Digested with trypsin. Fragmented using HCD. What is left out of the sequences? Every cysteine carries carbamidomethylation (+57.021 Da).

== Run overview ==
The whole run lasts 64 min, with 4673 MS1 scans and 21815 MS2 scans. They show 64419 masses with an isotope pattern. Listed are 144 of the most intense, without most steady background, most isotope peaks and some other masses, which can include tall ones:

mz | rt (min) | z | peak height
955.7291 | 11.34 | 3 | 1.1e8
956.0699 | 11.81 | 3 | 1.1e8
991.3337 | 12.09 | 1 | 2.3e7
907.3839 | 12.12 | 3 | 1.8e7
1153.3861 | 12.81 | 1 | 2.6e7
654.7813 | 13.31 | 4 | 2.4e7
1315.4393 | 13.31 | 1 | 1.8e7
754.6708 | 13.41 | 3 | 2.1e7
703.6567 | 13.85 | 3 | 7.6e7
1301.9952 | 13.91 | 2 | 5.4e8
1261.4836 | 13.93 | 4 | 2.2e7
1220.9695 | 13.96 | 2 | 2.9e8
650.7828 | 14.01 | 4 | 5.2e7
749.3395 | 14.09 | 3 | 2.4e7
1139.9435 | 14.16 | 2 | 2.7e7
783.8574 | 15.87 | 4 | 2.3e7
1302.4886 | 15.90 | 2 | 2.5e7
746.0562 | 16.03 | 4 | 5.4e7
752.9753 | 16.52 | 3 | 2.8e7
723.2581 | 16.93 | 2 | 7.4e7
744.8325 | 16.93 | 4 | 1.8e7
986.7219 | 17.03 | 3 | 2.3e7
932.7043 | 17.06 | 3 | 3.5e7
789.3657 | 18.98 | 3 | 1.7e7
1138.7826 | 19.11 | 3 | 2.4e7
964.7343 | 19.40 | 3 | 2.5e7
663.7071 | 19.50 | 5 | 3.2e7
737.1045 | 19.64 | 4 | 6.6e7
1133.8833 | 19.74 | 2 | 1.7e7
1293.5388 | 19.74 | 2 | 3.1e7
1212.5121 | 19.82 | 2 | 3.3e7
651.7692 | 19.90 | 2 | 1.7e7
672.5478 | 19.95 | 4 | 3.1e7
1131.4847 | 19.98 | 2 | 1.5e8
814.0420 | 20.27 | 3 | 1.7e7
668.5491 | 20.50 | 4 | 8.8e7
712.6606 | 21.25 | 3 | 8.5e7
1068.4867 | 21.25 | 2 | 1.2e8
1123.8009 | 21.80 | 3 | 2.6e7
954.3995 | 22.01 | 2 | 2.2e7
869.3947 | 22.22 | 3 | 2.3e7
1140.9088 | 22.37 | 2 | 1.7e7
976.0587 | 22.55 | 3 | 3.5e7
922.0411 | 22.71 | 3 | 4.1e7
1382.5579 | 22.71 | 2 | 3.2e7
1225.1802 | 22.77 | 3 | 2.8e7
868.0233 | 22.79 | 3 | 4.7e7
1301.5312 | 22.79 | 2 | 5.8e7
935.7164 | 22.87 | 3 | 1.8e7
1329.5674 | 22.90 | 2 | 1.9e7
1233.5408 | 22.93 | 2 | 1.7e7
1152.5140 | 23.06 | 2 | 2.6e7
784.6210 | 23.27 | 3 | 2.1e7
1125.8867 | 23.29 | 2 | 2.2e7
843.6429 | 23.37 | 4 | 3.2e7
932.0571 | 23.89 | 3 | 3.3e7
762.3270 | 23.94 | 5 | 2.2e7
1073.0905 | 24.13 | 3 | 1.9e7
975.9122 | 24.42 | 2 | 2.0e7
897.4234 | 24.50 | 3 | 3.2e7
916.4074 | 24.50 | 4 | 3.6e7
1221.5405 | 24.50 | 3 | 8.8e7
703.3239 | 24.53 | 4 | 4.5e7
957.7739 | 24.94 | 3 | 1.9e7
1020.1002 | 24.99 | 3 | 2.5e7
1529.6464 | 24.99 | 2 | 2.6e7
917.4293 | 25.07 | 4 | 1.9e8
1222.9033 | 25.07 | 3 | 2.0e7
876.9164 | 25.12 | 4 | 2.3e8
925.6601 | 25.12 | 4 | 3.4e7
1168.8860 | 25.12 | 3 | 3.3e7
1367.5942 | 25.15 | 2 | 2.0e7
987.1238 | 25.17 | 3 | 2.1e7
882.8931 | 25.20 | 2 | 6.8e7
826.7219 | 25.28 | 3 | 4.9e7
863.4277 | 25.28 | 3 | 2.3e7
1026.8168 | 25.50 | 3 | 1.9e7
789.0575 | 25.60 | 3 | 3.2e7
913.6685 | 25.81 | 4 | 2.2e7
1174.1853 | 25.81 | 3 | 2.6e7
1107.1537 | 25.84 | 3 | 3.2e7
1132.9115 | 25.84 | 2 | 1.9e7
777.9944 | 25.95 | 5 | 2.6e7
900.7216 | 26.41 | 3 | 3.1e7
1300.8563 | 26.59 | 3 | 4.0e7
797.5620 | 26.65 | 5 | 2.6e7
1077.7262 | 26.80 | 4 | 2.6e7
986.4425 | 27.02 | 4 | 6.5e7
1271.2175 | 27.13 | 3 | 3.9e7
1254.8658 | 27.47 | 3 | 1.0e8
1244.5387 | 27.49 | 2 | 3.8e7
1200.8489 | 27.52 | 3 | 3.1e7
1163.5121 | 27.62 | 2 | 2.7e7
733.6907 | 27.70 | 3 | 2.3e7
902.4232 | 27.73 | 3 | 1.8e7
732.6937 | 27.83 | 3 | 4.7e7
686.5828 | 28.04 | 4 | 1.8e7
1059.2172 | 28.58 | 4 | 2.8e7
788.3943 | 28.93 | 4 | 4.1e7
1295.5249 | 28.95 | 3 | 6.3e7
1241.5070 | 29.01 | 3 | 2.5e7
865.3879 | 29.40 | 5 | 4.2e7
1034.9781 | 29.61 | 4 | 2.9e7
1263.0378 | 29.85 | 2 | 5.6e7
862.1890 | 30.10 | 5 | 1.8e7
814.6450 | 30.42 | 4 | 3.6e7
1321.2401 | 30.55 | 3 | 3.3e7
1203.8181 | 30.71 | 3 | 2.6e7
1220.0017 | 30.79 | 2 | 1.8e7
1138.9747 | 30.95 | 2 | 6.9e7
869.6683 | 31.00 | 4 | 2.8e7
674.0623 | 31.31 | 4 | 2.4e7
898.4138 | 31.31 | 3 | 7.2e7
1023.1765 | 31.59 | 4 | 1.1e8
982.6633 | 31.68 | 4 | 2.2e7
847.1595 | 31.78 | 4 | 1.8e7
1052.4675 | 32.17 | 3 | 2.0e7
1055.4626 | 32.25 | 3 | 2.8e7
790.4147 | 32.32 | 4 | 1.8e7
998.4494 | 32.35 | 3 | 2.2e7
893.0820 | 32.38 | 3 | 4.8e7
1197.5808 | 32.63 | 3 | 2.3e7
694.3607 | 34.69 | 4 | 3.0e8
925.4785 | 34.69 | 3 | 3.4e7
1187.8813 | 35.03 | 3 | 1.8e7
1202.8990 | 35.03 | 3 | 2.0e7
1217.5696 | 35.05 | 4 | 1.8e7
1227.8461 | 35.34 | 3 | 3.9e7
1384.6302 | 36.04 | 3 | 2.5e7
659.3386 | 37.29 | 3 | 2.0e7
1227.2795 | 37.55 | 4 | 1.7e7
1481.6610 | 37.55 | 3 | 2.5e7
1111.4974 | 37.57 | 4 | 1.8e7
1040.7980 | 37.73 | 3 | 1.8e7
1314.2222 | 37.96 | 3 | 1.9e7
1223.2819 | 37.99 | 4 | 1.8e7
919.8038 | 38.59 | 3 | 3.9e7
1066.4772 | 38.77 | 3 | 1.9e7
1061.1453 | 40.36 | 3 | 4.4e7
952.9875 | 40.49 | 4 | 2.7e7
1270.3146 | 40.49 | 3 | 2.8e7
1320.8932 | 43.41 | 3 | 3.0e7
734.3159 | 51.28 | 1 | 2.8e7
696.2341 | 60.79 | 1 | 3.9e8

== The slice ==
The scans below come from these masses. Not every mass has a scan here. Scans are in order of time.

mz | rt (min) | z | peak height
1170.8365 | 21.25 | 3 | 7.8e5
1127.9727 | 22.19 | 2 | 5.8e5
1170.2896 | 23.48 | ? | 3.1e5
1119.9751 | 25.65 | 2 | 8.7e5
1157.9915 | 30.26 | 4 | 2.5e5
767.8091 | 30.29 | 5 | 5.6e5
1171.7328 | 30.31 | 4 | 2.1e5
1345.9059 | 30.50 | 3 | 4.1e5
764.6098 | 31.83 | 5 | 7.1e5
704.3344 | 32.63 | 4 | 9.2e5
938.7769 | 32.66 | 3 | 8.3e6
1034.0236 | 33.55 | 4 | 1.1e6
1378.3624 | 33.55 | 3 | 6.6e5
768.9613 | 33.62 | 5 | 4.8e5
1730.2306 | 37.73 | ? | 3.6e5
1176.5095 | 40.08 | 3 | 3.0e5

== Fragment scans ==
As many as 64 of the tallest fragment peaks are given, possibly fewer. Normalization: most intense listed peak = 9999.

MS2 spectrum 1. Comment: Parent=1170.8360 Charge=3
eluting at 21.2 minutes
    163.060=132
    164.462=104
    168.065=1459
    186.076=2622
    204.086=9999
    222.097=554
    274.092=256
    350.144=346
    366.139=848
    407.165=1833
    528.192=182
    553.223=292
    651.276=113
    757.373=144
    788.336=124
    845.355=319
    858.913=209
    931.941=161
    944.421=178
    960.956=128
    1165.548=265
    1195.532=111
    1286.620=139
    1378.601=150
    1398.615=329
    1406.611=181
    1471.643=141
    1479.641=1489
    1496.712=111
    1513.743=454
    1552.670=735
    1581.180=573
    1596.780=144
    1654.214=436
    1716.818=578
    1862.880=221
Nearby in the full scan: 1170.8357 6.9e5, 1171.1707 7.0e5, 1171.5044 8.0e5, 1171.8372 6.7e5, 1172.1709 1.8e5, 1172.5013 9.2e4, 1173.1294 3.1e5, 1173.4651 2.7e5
Best candidate: NITQIVGHSGCEAK plus an N-glycan near 1997 Da; its composition is open, probability 0.90
Labelled peaks: 651.276 -> y6, 788.336 -> y7, 845.355 -> y8, 944.421 -> y9, 1286.620 -> y12, 168.065 -> HexNAc-2H2O, 186.076 -> HexNAc-H2O, 204.086 -> HexNAc, 366.139 -> HexHexNAc, 528.192 -> Hex2HexNAc, 757.373 -> Y0++, 858.913 -> Y1++, 931.941 -> Y1+Fuc++, 1513.743 -> Y0, 1716.818 -> Y1, 1862.880 -> Y1+Fuc

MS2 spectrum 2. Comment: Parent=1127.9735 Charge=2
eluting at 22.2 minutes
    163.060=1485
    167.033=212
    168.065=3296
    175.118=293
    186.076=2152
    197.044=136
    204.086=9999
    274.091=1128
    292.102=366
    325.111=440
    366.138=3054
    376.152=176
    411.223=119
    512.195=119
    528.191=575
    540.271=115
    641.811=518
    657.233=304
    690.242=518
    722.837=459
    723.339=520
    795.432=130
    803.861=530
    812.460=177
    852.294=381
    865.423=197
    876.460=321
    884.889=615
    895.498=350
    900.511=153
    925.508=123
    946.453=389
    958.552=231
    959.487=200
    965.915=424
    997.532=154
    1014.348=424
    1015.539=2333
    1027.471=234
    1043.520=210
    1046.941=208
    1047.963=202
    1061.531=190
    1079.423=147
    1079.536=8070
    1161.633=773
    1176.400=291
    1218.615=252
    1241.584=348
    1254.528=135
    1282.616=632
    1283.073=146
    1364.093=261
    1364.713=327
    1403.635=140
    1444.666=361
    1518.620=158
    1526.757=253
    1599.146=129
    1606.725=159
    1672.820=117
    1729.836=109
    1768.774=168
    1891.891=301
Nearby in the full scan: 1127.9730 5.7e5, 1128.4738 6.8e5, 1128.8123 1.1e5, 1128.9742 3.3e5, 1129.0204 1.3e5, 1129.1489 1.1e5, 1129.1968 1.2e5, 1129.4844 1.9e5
Best candidate: DLM[+15.9949]VINR plus an N-glycan near 1378 Da; its composition is open, probability 0.90
Labelled peaks: 175.118 -> y1, 376.152 -> b3, 411.223 -> b4-CH4SO, 168.065 -> HexNAc-2H2O, 186.076 -> HexNAc-H2O, 204.086 -> HexNAc, 366.138 -> HexHexNAc, 528.191 -> Hex2HexNAc, 540.271 -> Y1++, 641.811 -> Y2++, 722.837 -> Y3++, 803.861 -> Y4++, 876.460 -> Y0, 884.889 -> Y5++, 1079.536 -> Y1, 1282.616 -> Y2, 1444.666 -> Y3, 1606.725 -> Y4, 1768.774 -> Y5, 723.339 -> Y3++ iso1

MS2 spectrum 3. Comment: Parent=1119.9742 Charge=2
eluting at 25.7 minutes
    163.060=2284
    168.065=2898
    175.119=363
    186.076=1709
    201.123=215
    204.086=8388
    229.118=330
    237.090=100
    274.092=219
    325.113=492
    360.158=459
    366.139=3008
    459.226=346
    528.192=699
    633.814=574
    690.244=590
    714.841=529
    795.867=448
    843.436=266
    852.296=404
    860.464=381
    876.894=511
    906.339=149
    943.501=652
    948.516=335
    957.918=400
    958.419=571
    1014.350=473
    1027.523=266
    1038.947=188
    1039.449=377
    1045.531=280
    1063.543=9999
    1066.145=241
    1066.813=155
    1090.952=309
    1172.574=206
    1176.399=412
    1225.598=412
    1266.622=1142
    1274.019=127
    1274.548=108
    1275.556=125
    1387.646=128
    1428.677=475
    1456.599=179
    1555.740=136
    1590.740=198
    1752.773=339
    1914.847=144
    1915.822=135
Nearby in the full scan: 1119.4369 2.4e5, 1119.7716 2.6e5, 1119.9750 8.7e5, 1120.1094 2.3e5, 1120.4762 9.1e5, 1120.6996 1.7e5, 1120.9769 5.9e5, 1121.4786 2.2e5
Best candidate: DLMVIN[+1378.4757]R, probability 0.90
Labelled peaks: 175.119 -> y1, 229.118 -> b2, 360.158 -> b3, 459.226 -> b4, 201.123 -> a2, 168.065 -> HexNAc-2H2O, 186.076 -> HexNAc-H2O, 204.086 -> HexNAc, 366.139 -> HexHexNAc, 528.192 -> Hex2HexNAc, 633.814 -> Y2++, 714.841 -> Y3++, 795.867 -> Y4++, 860.464 -> Y0, 876.894 -> Y5++, 1063.543 -> Y1, 1266.622 -> Y2, 1428.677 -> Y3, 1590.740 -> Y4, 1752.773 -> Y5

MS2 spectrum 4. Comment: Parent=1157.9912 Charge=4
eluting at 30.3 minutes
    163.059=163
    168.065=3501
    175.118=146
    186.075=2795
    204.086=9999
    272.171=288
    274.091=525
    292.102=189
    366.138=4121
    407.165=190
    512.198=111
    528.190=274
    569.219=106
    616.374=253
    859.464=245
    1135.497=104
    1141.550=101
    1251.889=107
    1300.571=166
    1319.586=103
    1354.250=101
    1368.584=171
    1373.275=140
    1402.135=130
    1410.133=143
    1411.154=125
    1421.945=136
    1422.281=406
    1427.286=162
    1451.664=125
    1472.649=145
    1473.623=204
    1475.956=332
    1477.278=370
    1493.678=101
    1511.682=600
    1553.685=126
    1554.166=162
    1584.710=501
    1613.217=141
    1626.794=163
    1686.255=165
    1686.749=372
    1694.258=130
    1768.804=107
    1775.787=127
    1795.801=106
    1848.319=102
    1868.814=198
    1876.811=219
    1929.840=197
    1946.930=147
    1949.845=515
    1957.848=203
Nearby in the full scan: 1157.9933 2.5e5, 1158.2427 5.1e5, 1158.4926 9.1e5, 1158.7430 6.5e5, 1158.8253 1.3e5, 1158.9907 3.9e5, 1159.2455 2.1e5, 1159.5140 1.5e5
Best candidate: none found

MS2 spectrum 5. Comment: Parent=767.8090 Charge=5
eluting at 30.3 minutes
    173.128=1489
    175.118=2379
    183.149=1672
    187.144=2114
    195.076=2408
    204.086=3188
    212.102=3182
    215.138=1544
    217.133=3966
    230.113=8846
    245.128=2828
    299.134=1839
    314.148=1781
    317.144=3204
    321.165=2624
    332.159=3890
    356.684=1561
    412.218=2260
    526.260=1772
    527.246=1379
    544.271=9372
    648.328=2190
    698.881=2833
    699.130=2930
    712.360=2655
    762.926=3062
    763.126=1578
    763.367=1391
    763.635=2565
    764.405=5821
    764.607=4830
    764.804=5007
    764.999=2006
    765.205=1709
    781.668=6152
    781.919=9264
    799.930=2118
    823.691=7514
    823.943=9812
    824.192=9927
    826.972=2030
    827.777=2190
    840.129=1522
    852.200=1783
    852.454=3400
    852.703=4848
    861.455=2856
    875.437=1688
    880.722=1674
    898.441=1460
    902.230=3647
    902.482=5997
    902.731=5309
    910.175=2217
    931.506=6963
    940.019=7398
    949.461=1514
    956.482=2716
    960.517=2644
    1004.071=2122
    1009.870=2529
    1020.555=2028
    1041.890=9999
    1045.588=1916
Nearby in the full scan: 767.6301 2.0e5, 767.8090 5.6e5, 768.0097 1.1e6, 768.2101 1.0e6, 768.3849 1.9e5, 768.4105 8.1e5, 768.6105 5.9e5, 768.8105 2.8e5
Best candidate: TQSLNPAPFSPLTAQQM[+15.9949]KPEKPSTLQRPQETVIR, probability 0.90
Labelled peaks: 175.118 -> y1, 762.926 -> y13++, 826.972 -> y14++, 940.019 -> y16++, 1004.071 -> y17++, 827.777 -> y21+++, 861.455 -> y22+++, 931.506 -> y24+++, 960.517 -> y25+++, 1041.890 -> y27+++, 230.113 -> b2, 317.144 -> b3, 544.271 -> b5, 712.360 -> b7, 956.482 -> b9, 212.102 -> b2-H2O, 299.134 -> b3-H2O, 412.218 -> b4-H2O, 526.260 -> b5-H2O, 527.246 -> b5-NH3, 764.405 -> p-NH3^5, 314.148 -> int PFS-H2O, 332.159 -> int PFS, 764.607 -> p-NH3^5 iso1, 764.804 -> p-NH3^5 iso2, 764.999 -> p-NH3^5 iso3

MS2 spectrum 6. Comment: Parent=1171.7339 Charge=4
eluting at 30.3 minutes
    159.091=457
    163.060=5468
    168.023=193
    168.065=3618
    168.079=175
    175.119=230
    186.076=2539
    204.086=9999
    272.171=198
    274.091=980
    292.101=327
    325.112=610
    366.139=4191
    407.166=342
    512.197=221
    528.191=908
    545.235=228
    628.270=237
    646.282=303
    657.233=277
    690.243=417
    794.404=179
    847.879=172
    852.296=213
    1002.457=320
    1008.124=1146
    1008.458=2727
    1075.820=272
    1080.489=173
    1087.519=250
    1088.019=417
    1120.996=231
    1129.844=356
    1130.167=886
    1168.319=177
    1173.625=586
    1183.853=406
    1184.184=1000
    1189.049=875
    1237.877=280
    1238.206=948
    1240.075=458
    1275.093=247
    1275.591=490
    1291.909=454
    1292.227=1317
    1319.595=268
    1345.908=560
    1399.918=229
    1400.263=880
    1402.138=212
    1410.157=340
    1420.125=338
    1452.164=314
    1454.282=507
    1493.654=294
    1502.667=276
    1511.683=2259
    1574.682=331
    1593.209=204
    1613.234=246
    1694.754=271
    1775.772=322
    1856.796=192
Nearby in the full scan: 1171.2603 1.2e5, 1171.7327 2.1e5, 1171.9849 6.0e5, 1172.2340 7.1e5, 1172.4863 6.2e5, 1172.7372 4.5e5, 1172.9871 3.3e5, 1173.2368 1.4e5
Best candidate: none found

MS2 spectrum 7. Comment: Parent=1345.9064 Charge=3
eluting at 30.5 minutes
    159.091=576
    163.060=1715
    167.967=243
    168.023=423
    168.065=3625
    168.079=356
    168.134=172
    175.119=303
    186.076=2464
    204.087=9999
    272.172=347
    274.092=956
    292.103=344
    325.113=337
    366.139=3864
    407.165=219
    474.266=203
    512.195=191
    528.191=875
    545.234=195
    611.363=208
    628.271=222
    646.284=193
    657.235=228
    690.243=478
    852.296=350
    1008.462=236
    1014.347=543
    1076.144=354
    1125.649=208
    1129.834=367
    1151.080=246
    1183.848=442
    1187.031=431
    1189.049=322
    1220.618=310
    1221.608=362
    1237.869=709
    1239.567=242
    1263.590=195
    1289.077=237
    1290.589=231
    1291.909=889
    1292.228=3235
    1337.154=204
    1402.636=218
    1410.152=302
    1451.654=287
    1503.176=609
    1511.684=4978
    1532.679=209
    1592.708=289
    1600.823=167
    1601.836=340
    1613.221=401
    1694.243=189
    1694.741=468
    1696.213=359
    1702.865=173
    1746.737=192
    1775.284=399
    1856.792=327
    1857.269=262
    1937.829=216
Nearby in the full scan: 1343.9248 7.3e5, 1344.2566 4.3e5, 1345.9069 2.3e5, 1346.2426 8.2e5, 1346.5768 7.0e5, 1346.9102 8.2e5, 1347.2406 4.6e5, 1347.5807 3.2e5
Best candidate: GETWATPNCSEATCEGNNVISLRPR carrying about 1216 Da of N-glycan of unsettled composition, probability 0.90
Labelled peaks: 175.119 -> y1, 272.172 -> y2, 1125.649 -> y10, 545.234 -> b5, 646.284 -> b6, 611.363 -> y5-NH3, 628.271 -> b6-H2O, 168.065 -> HexNAc-2H2O, 186.076 -> HexNAc-H2O, 204.087 -> HexNAc, 366.139 -> HexHexNAc, 528.191 -> Hex2HexNAc, 1129.834 -> Y3+++, 1183.848 -> Y4+++, 1237.869 -> Y5+++, 1410.152 -> Y0++, 1511.684 -> Y1++, 1613.221 -> Y2++, 1694.243 -> Y3++, 1775.284 -> Y4++, 159.091 -> W immonium, 1694.741 -> Y3++ iso1

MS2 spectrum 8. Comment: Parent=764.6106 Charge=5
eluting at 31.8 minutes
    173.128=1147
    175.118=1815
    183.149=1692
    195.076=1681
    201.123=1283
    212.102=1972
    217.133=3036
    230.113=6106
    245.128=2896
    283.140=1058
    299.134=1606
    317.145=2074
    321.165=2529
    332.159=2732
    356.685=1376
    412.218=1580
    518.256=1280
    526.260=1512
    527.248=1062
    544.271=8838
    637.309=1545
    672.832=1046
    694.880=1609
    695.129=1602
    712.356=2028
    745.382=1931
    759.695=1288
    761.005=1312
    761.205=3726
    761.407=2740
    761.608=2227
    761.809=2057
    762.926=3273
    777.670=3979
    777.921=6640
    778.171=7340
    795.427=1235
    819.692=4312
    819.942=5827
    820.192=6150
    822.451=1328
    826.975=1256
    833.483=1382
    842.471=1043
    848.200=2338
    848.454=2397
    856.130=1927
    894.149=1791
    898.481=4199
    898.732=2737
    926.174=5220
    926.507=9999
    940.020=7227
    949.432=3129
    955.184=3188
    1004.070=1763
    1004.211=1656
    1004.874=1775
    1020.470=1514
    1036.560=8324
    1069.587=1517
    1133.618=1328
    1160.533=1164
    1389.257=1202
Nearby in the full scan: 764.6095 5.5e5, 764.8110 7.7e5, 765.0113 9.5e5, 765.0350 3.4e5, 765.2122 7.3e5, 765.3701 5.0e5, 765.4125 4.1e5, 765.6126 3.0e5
Relative to scan 5, the neutral mass is about 15.99 Da lighter. Shared peaks include scan 5's b3, b5, b7, y1, y13++, y14++, y16++ and y17++. Moved by the same mass, divided by the ion's charge: that scan's y21+++ to 822.451, y22+++ to 856.130, y24+++ to 926.174, y25+++ to 955.184, y27+++ to 1036.560.
Best candidate: TQSLNPAPFSPLTAQQMKPEKPSTLQRPQETVIR, probability 0.99
Labelled peaks: 175.118 -> y1, 842.471 -> y7, 762.926 -> y13++, 826.975 -> y14++, 940.020 -> y16++, 1004.070 -> y17++, 1069.587 -> y18++, 1133.618 -> y19++, 822.451 -> y21+++, 856.130 -> y22+++, 926.174 -> y24+++, 955.184 -> y25+++, 1004.211 -> y26+++, 1036.560 -> y27+++, 230.113 -> b2, 317.145 -> b3, 544.271 -> b5, 712.356 -> b7, 212.102 -> b2-H2O, 299.134 -> b3-H2O, 412.218 -> b4-H2O, 526.260 -> b5-H2O, 527.248 -> b5-NH3, 761.005 -> p-H2O^5, 761.205 -> p-NH3^5, 173.128 -> int SL-CO, 201.123 -> int SL, 217.133 -> int PF-CO, 245.128 -> int PF, 283.140 -> int NPA, 332.159 -> int PFS, 761.407 -> p-NH3^5 iso1, 761.608 -> p-NH3^5 iso2, 761.809 -> p-NH3^5 iso3, 926.507 -> y24+++ iso1

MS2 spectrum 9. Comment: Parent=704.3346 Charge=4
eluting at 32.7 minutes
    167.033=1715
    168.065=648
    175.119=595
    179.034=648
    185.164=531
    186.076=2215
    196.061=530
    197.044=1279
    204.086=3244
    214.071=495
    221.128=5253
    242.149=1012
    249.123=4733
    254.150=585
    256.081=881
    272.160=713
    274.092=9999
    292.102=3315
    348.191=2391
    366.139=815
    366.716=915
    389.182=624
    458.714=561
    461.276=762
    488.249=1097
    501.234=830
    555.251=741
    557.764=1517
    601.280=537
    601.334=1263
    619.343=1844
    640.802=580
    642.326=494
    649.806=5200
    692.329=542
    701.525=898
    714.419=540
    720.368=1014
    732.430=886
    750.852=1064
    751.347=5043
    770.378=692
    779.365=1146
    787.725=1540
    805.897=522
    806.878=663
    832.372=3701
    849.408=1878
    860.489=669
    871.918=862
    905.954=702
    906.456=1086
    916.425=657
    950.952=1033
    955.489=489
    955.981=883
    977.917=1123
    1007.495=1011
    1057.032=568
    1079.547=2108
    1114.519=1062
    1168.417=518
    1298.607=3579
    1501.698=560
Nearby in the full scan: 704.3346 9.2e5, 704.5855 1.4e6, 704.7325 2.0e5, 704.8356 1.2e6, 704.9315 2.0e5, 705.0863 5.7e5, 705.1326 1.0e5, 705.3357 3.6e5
Best candidate: TFVLSALQPSPTHSSSNTQR and O-linked sugar of composition HexNAc1Hex1NeuAc1 (+656.228 Da), position not fixed by the fragments, probability 0.90
Labelled peaks: 175.119 -> y1, 692.329 -> y6, 779.365 -> y7, 916.425 -> y8, 458.714 -> y8++, 1114.519 -> y10, 557.764 -> y10++, 601.280 -> y11++, 1298.607 -> y12, 649.806 -> y12++, 770.378 -> y14++, 805.897 -> y15++, 849.408 -> y16++, 905.954 -> y17++, 955.489 -> y18++, 249.123 -> b2, 348.191 -> b3, 461.276 -> b4, 619.343 -> b6, 732.430 -> b7, 860.489 -> b8, 640.802 -> y12-H2O++, 601.334 -> b6-H2O, 714.419 -> b7-H2O, 221.128 -> a2, 168.065 -> HexNAc-2H2O, 186.076 -> HexNAc-H2O, 204.086 -> HexNAc, 274.092 -> NeuAc-H2O, 292.102 -> NeuAc, 366.139 -> HexHexNAc, 787.725 -> Y1+++, 1079.547 -> Y0++, 242.149 -> int LQ, 254.150 -> int LSA-H2O, 272.160 -> int LSA, 906.456 -> y17++ iso1

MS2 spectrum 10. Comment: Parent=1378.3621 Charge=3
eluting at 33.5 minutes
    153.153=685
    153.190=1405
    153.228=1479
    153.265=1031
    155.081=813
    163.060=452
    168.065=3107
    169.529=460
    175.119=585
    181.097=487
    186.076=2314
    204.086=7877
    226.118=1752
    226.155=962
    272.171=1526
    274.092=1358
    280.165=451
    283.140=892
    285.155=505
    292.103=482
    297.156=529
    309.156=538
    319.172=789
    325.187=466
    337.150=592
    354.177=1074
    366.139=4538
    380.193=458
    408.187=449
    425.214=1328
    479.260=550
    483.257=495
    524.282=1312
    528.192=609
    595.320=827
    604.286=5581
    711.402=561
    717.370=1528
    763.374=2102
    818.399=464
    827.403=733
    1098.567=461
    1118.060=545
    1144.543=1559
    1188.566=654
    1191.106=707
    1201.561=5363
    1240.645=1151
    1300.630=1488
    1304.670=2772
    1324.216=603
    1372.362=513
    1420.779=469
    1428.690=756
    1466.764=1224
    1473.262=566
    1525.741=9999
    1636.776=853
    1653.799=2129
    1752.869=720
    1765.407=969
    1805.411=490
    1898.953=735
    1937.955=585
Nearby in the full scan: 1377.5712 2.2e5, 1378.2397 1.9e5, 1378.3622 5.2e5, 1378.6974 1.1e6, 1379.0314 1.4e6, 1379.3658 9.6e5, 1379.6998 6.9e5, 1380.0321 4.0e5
Best candidate: GPQAAVASQNYTPKPTVSTPTVNAVQPGAVGPSNELPGMSGR, probability 0.90
Labelled peaks: 175.119 -> y1, 319.172 -> y3, 604.286 -> y6, 717.370 -> y7, 1144.543 -> y11, 1201.561 -> y12, 1300.630 -> y13, 1428.690 -> y15, 1525.741 -> y16, 763.374 -> y16++, 1653.799 -> y17, 827.403 -> y17++, 1752.869 -> y18, 1937.955 -> y20, 1118.060 -> y23++, 1473.262 -> y30++, 1805.411 -> y36++, 155.081 -> b2, 283.140 -> b3, 354.177 -> b4, 425.214 -> b5, 524.282 -> b6, 595.320 -> b7, 1188.566 -> b12, 1898.953 -> b19, 1098.567 -> b22++, 1191.106 -> b24++, 1240.645 -> b25++, 1304.670 -> b26++, 1466.764 -> b30++, 1765.407 -> b36++, 1636.776 -> y17-NH3, 818.399 -> y17-H2O++, 337.150 -> b4-NH3, 408.187 -> b5-NH3, 1372.362 -> p-H2O+++, 226.118 -> int PQ, 226.155 -> int PK, 285.155 -> int VNA, 297.156 -> int PQA, 325.187 -> int VQP, 479.260 -> int PGAVGP, 483.257 -> int PTVNA

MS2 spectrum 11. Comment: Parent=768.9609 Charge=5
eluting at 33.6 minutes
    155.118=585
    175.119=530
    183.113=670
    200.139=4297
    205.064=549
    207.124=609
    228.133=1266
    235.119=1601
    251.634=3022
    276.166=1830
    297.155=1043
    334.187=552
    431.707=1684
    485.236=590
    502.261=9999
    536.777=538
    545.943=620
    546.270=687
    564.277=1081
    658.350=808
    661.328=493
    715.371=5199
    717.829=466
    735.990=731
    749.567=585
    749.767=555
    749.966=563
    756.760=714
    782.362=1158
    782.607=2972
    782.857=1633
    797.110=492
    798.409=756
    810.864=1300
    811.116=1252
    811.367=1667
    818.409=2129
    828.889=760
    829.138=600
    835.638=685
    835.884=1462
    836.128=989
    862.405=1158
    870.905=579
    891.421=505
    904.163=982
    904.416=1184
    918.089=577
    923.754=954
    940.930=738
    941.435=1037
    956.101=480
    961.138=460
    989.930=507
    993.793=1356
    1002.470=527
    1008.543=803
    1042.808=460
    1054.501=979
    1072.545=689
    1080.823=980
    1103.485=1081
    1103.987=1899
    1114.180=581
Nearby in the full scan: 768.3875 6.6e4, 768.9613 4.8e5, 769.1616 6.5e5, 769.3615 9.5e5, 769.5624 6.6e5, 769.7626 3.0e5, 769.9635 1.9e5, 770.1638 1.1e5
Best candidate: NIS[+79.9663]AGSLGSLLGHHHGQGAESDPHVTEPLM[+15.9949]GGVPETR, probability 0.30 / NISAGS[+79.9663]LGSLLGHHHGQGAESDPHVTEPLM[+15.9949]GGVPETR, probability 0.25 / NISAGSLGS[+79.9663]LLGHHHGQGAESDPHVTEPLM[+15.9949]GGVPETR, probability 0.20 / NISAGSLGSLLGHHHGQGAES[+79.9663]DPHVTEPLM[+15.9949]GGVPETR, probability 0.10
The fragments leave the site open.
Labelled peaks, taking the likeliest candidate: 175.119 -> y1, 276.166 -> y2, 502.261 -> y4, 251.634 -> y4++, 658.350 -> y6, 715.371 -> y7, 862.405 -> y8, 431.707 -> y8++, 1072.545 -> y10, 536.777 -> y10++, 818.409 -> y15++, 545.943 -> y15+++, 228.133 -> b2, 1103.485 -> b22++, 735.990 -> b22+++, 923.754 -> b27+++, 956.101 -> b28+++, 993.793 -> b29+++, 1042.808 -> b30+++, 1080.823 -> b32+++, 485.236 -> y4-NH3, 798.409 -> y8-CH4SO, 1008.543 -> y10-CH4SO, 297.155 -> b3-H3PO4, 1054.501 -> b22-H3PO4++, 200.139 -> a2, 205.064 -> int M[+15.9949]G, 207.124 -> int PH-CO, 235.119 -> int PH, 334.187 -> int PHV, 564.277 -> int PHVTE, 661.328 -> int PHVTEP, 1103.987 -> b22++ iso1

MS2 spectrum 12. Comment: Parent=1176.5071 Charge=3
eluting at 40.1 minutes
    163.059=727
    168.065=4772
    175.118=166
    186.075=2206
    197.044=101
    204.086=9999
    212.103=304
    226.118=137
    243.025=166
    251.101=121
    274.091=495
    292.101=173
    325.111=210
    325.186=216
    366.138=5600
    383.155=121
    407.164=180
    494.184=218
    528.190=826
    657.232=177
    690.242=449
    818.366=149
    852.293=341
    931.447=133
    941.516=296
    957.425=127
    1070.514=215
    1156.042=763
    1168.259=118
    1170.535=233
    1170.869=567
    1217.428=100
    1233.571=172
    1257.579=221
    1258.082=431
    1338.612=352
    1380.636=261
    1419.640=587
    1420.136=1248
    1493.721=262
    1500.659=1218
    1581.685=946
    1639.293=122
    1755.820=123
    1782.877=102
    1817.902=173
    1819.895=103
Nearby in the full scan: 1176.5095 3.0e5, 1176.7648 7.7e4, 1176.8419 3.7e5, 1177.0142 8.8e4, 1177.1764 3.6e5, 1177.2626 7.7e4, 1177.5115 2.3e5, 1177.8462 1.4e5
Best candidate: YSDQPNILFYLNTYSNR carrying about 1419 Da of N-glycan of unsettled composition, probability 0.90
Labelled peaks: 175.118 -> y1, 251.101 -> b2, 494.184 -> b4, 818.366 -> b7, 931.447 -> b8, 168.065 -> HexNAc-2H2O, 186.075 -> HexNAc-H2O, 204.086 -> HexNAc, 366.138 -> HexHexNAc, 528.190 -> Hex2HexNAc, 1156.042 -> Y1++, 1257.579 -> Y2++, 1338.612 -> Y3++, 1419.640 -> Y4++, 1500.659 -> Y5++, 212.103 -> int PN, 226.118 -> int QP, 325.186 -> int PNI, 1258.082 -> Y2++ iso1, 1420.136 -> Y4++ iso1

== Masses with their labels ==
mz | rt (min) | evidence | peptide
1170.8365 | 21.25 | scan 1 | NITQIVGHSGCEAK, glycosylated (about 1997 Da of glycan, composition uncertain)
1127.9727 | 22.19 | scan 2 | DLM[+15.9949]VINR, glycosylated (about 1378 Da of glycan, composition uncertain)
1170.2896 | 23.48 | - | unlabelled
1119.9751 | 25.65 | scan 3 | DLMVIN[+1378.4757]R
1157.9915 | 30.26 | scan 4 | unlabelled
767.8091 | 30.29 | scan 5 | TQSLNPAPFSPLTAQQM[+15.9949]KPEKPSTLQRPQETVIR
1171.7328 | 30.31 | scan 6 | unlabelled
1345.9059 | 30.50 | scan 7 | GETWATPNCSEATCEGNNVISLRPR carrying about 1216 Da of N-glycan of unsettled composition
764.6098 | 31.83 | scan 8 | TQSLNPAPFSPLTAQQMKPEKPSTLQRPQETVIR
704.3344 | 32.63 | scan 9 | TFVLSALQPSPTHSSSNTQR plus O-linked sugar of composition HexNAc1Hex1NeuAc1 (+656.228 Da), site not determined
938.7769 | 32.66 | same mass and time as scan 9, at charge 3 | TFVLSALQPSPTHSSSNTQR + O-linked sugar of composition HexNAc1Hex1NeuAc1 (+656.228 Da) (site open)
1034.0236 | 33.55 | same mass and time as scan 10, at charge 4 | GPQAAVASQNYTPKPTVSTPTVNAVQPGAVGPSNELPGMSGR
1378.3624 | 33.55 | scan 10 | GPQAAVASQNYTPKPTVSTPTVNAVQPGAVGPSNELPGMSGR
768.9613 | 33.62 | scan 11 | NIS[+79.9663]AGSLGSLLGHHHGQGAESDPHVTEPLM[+15.9949]GGVPETR (site uncertain)
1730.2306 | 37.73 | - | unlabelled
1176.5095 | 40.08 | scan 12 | YSDQPNILFYLNTYSNR plus an N-glycan near 1419 Da; its composition is open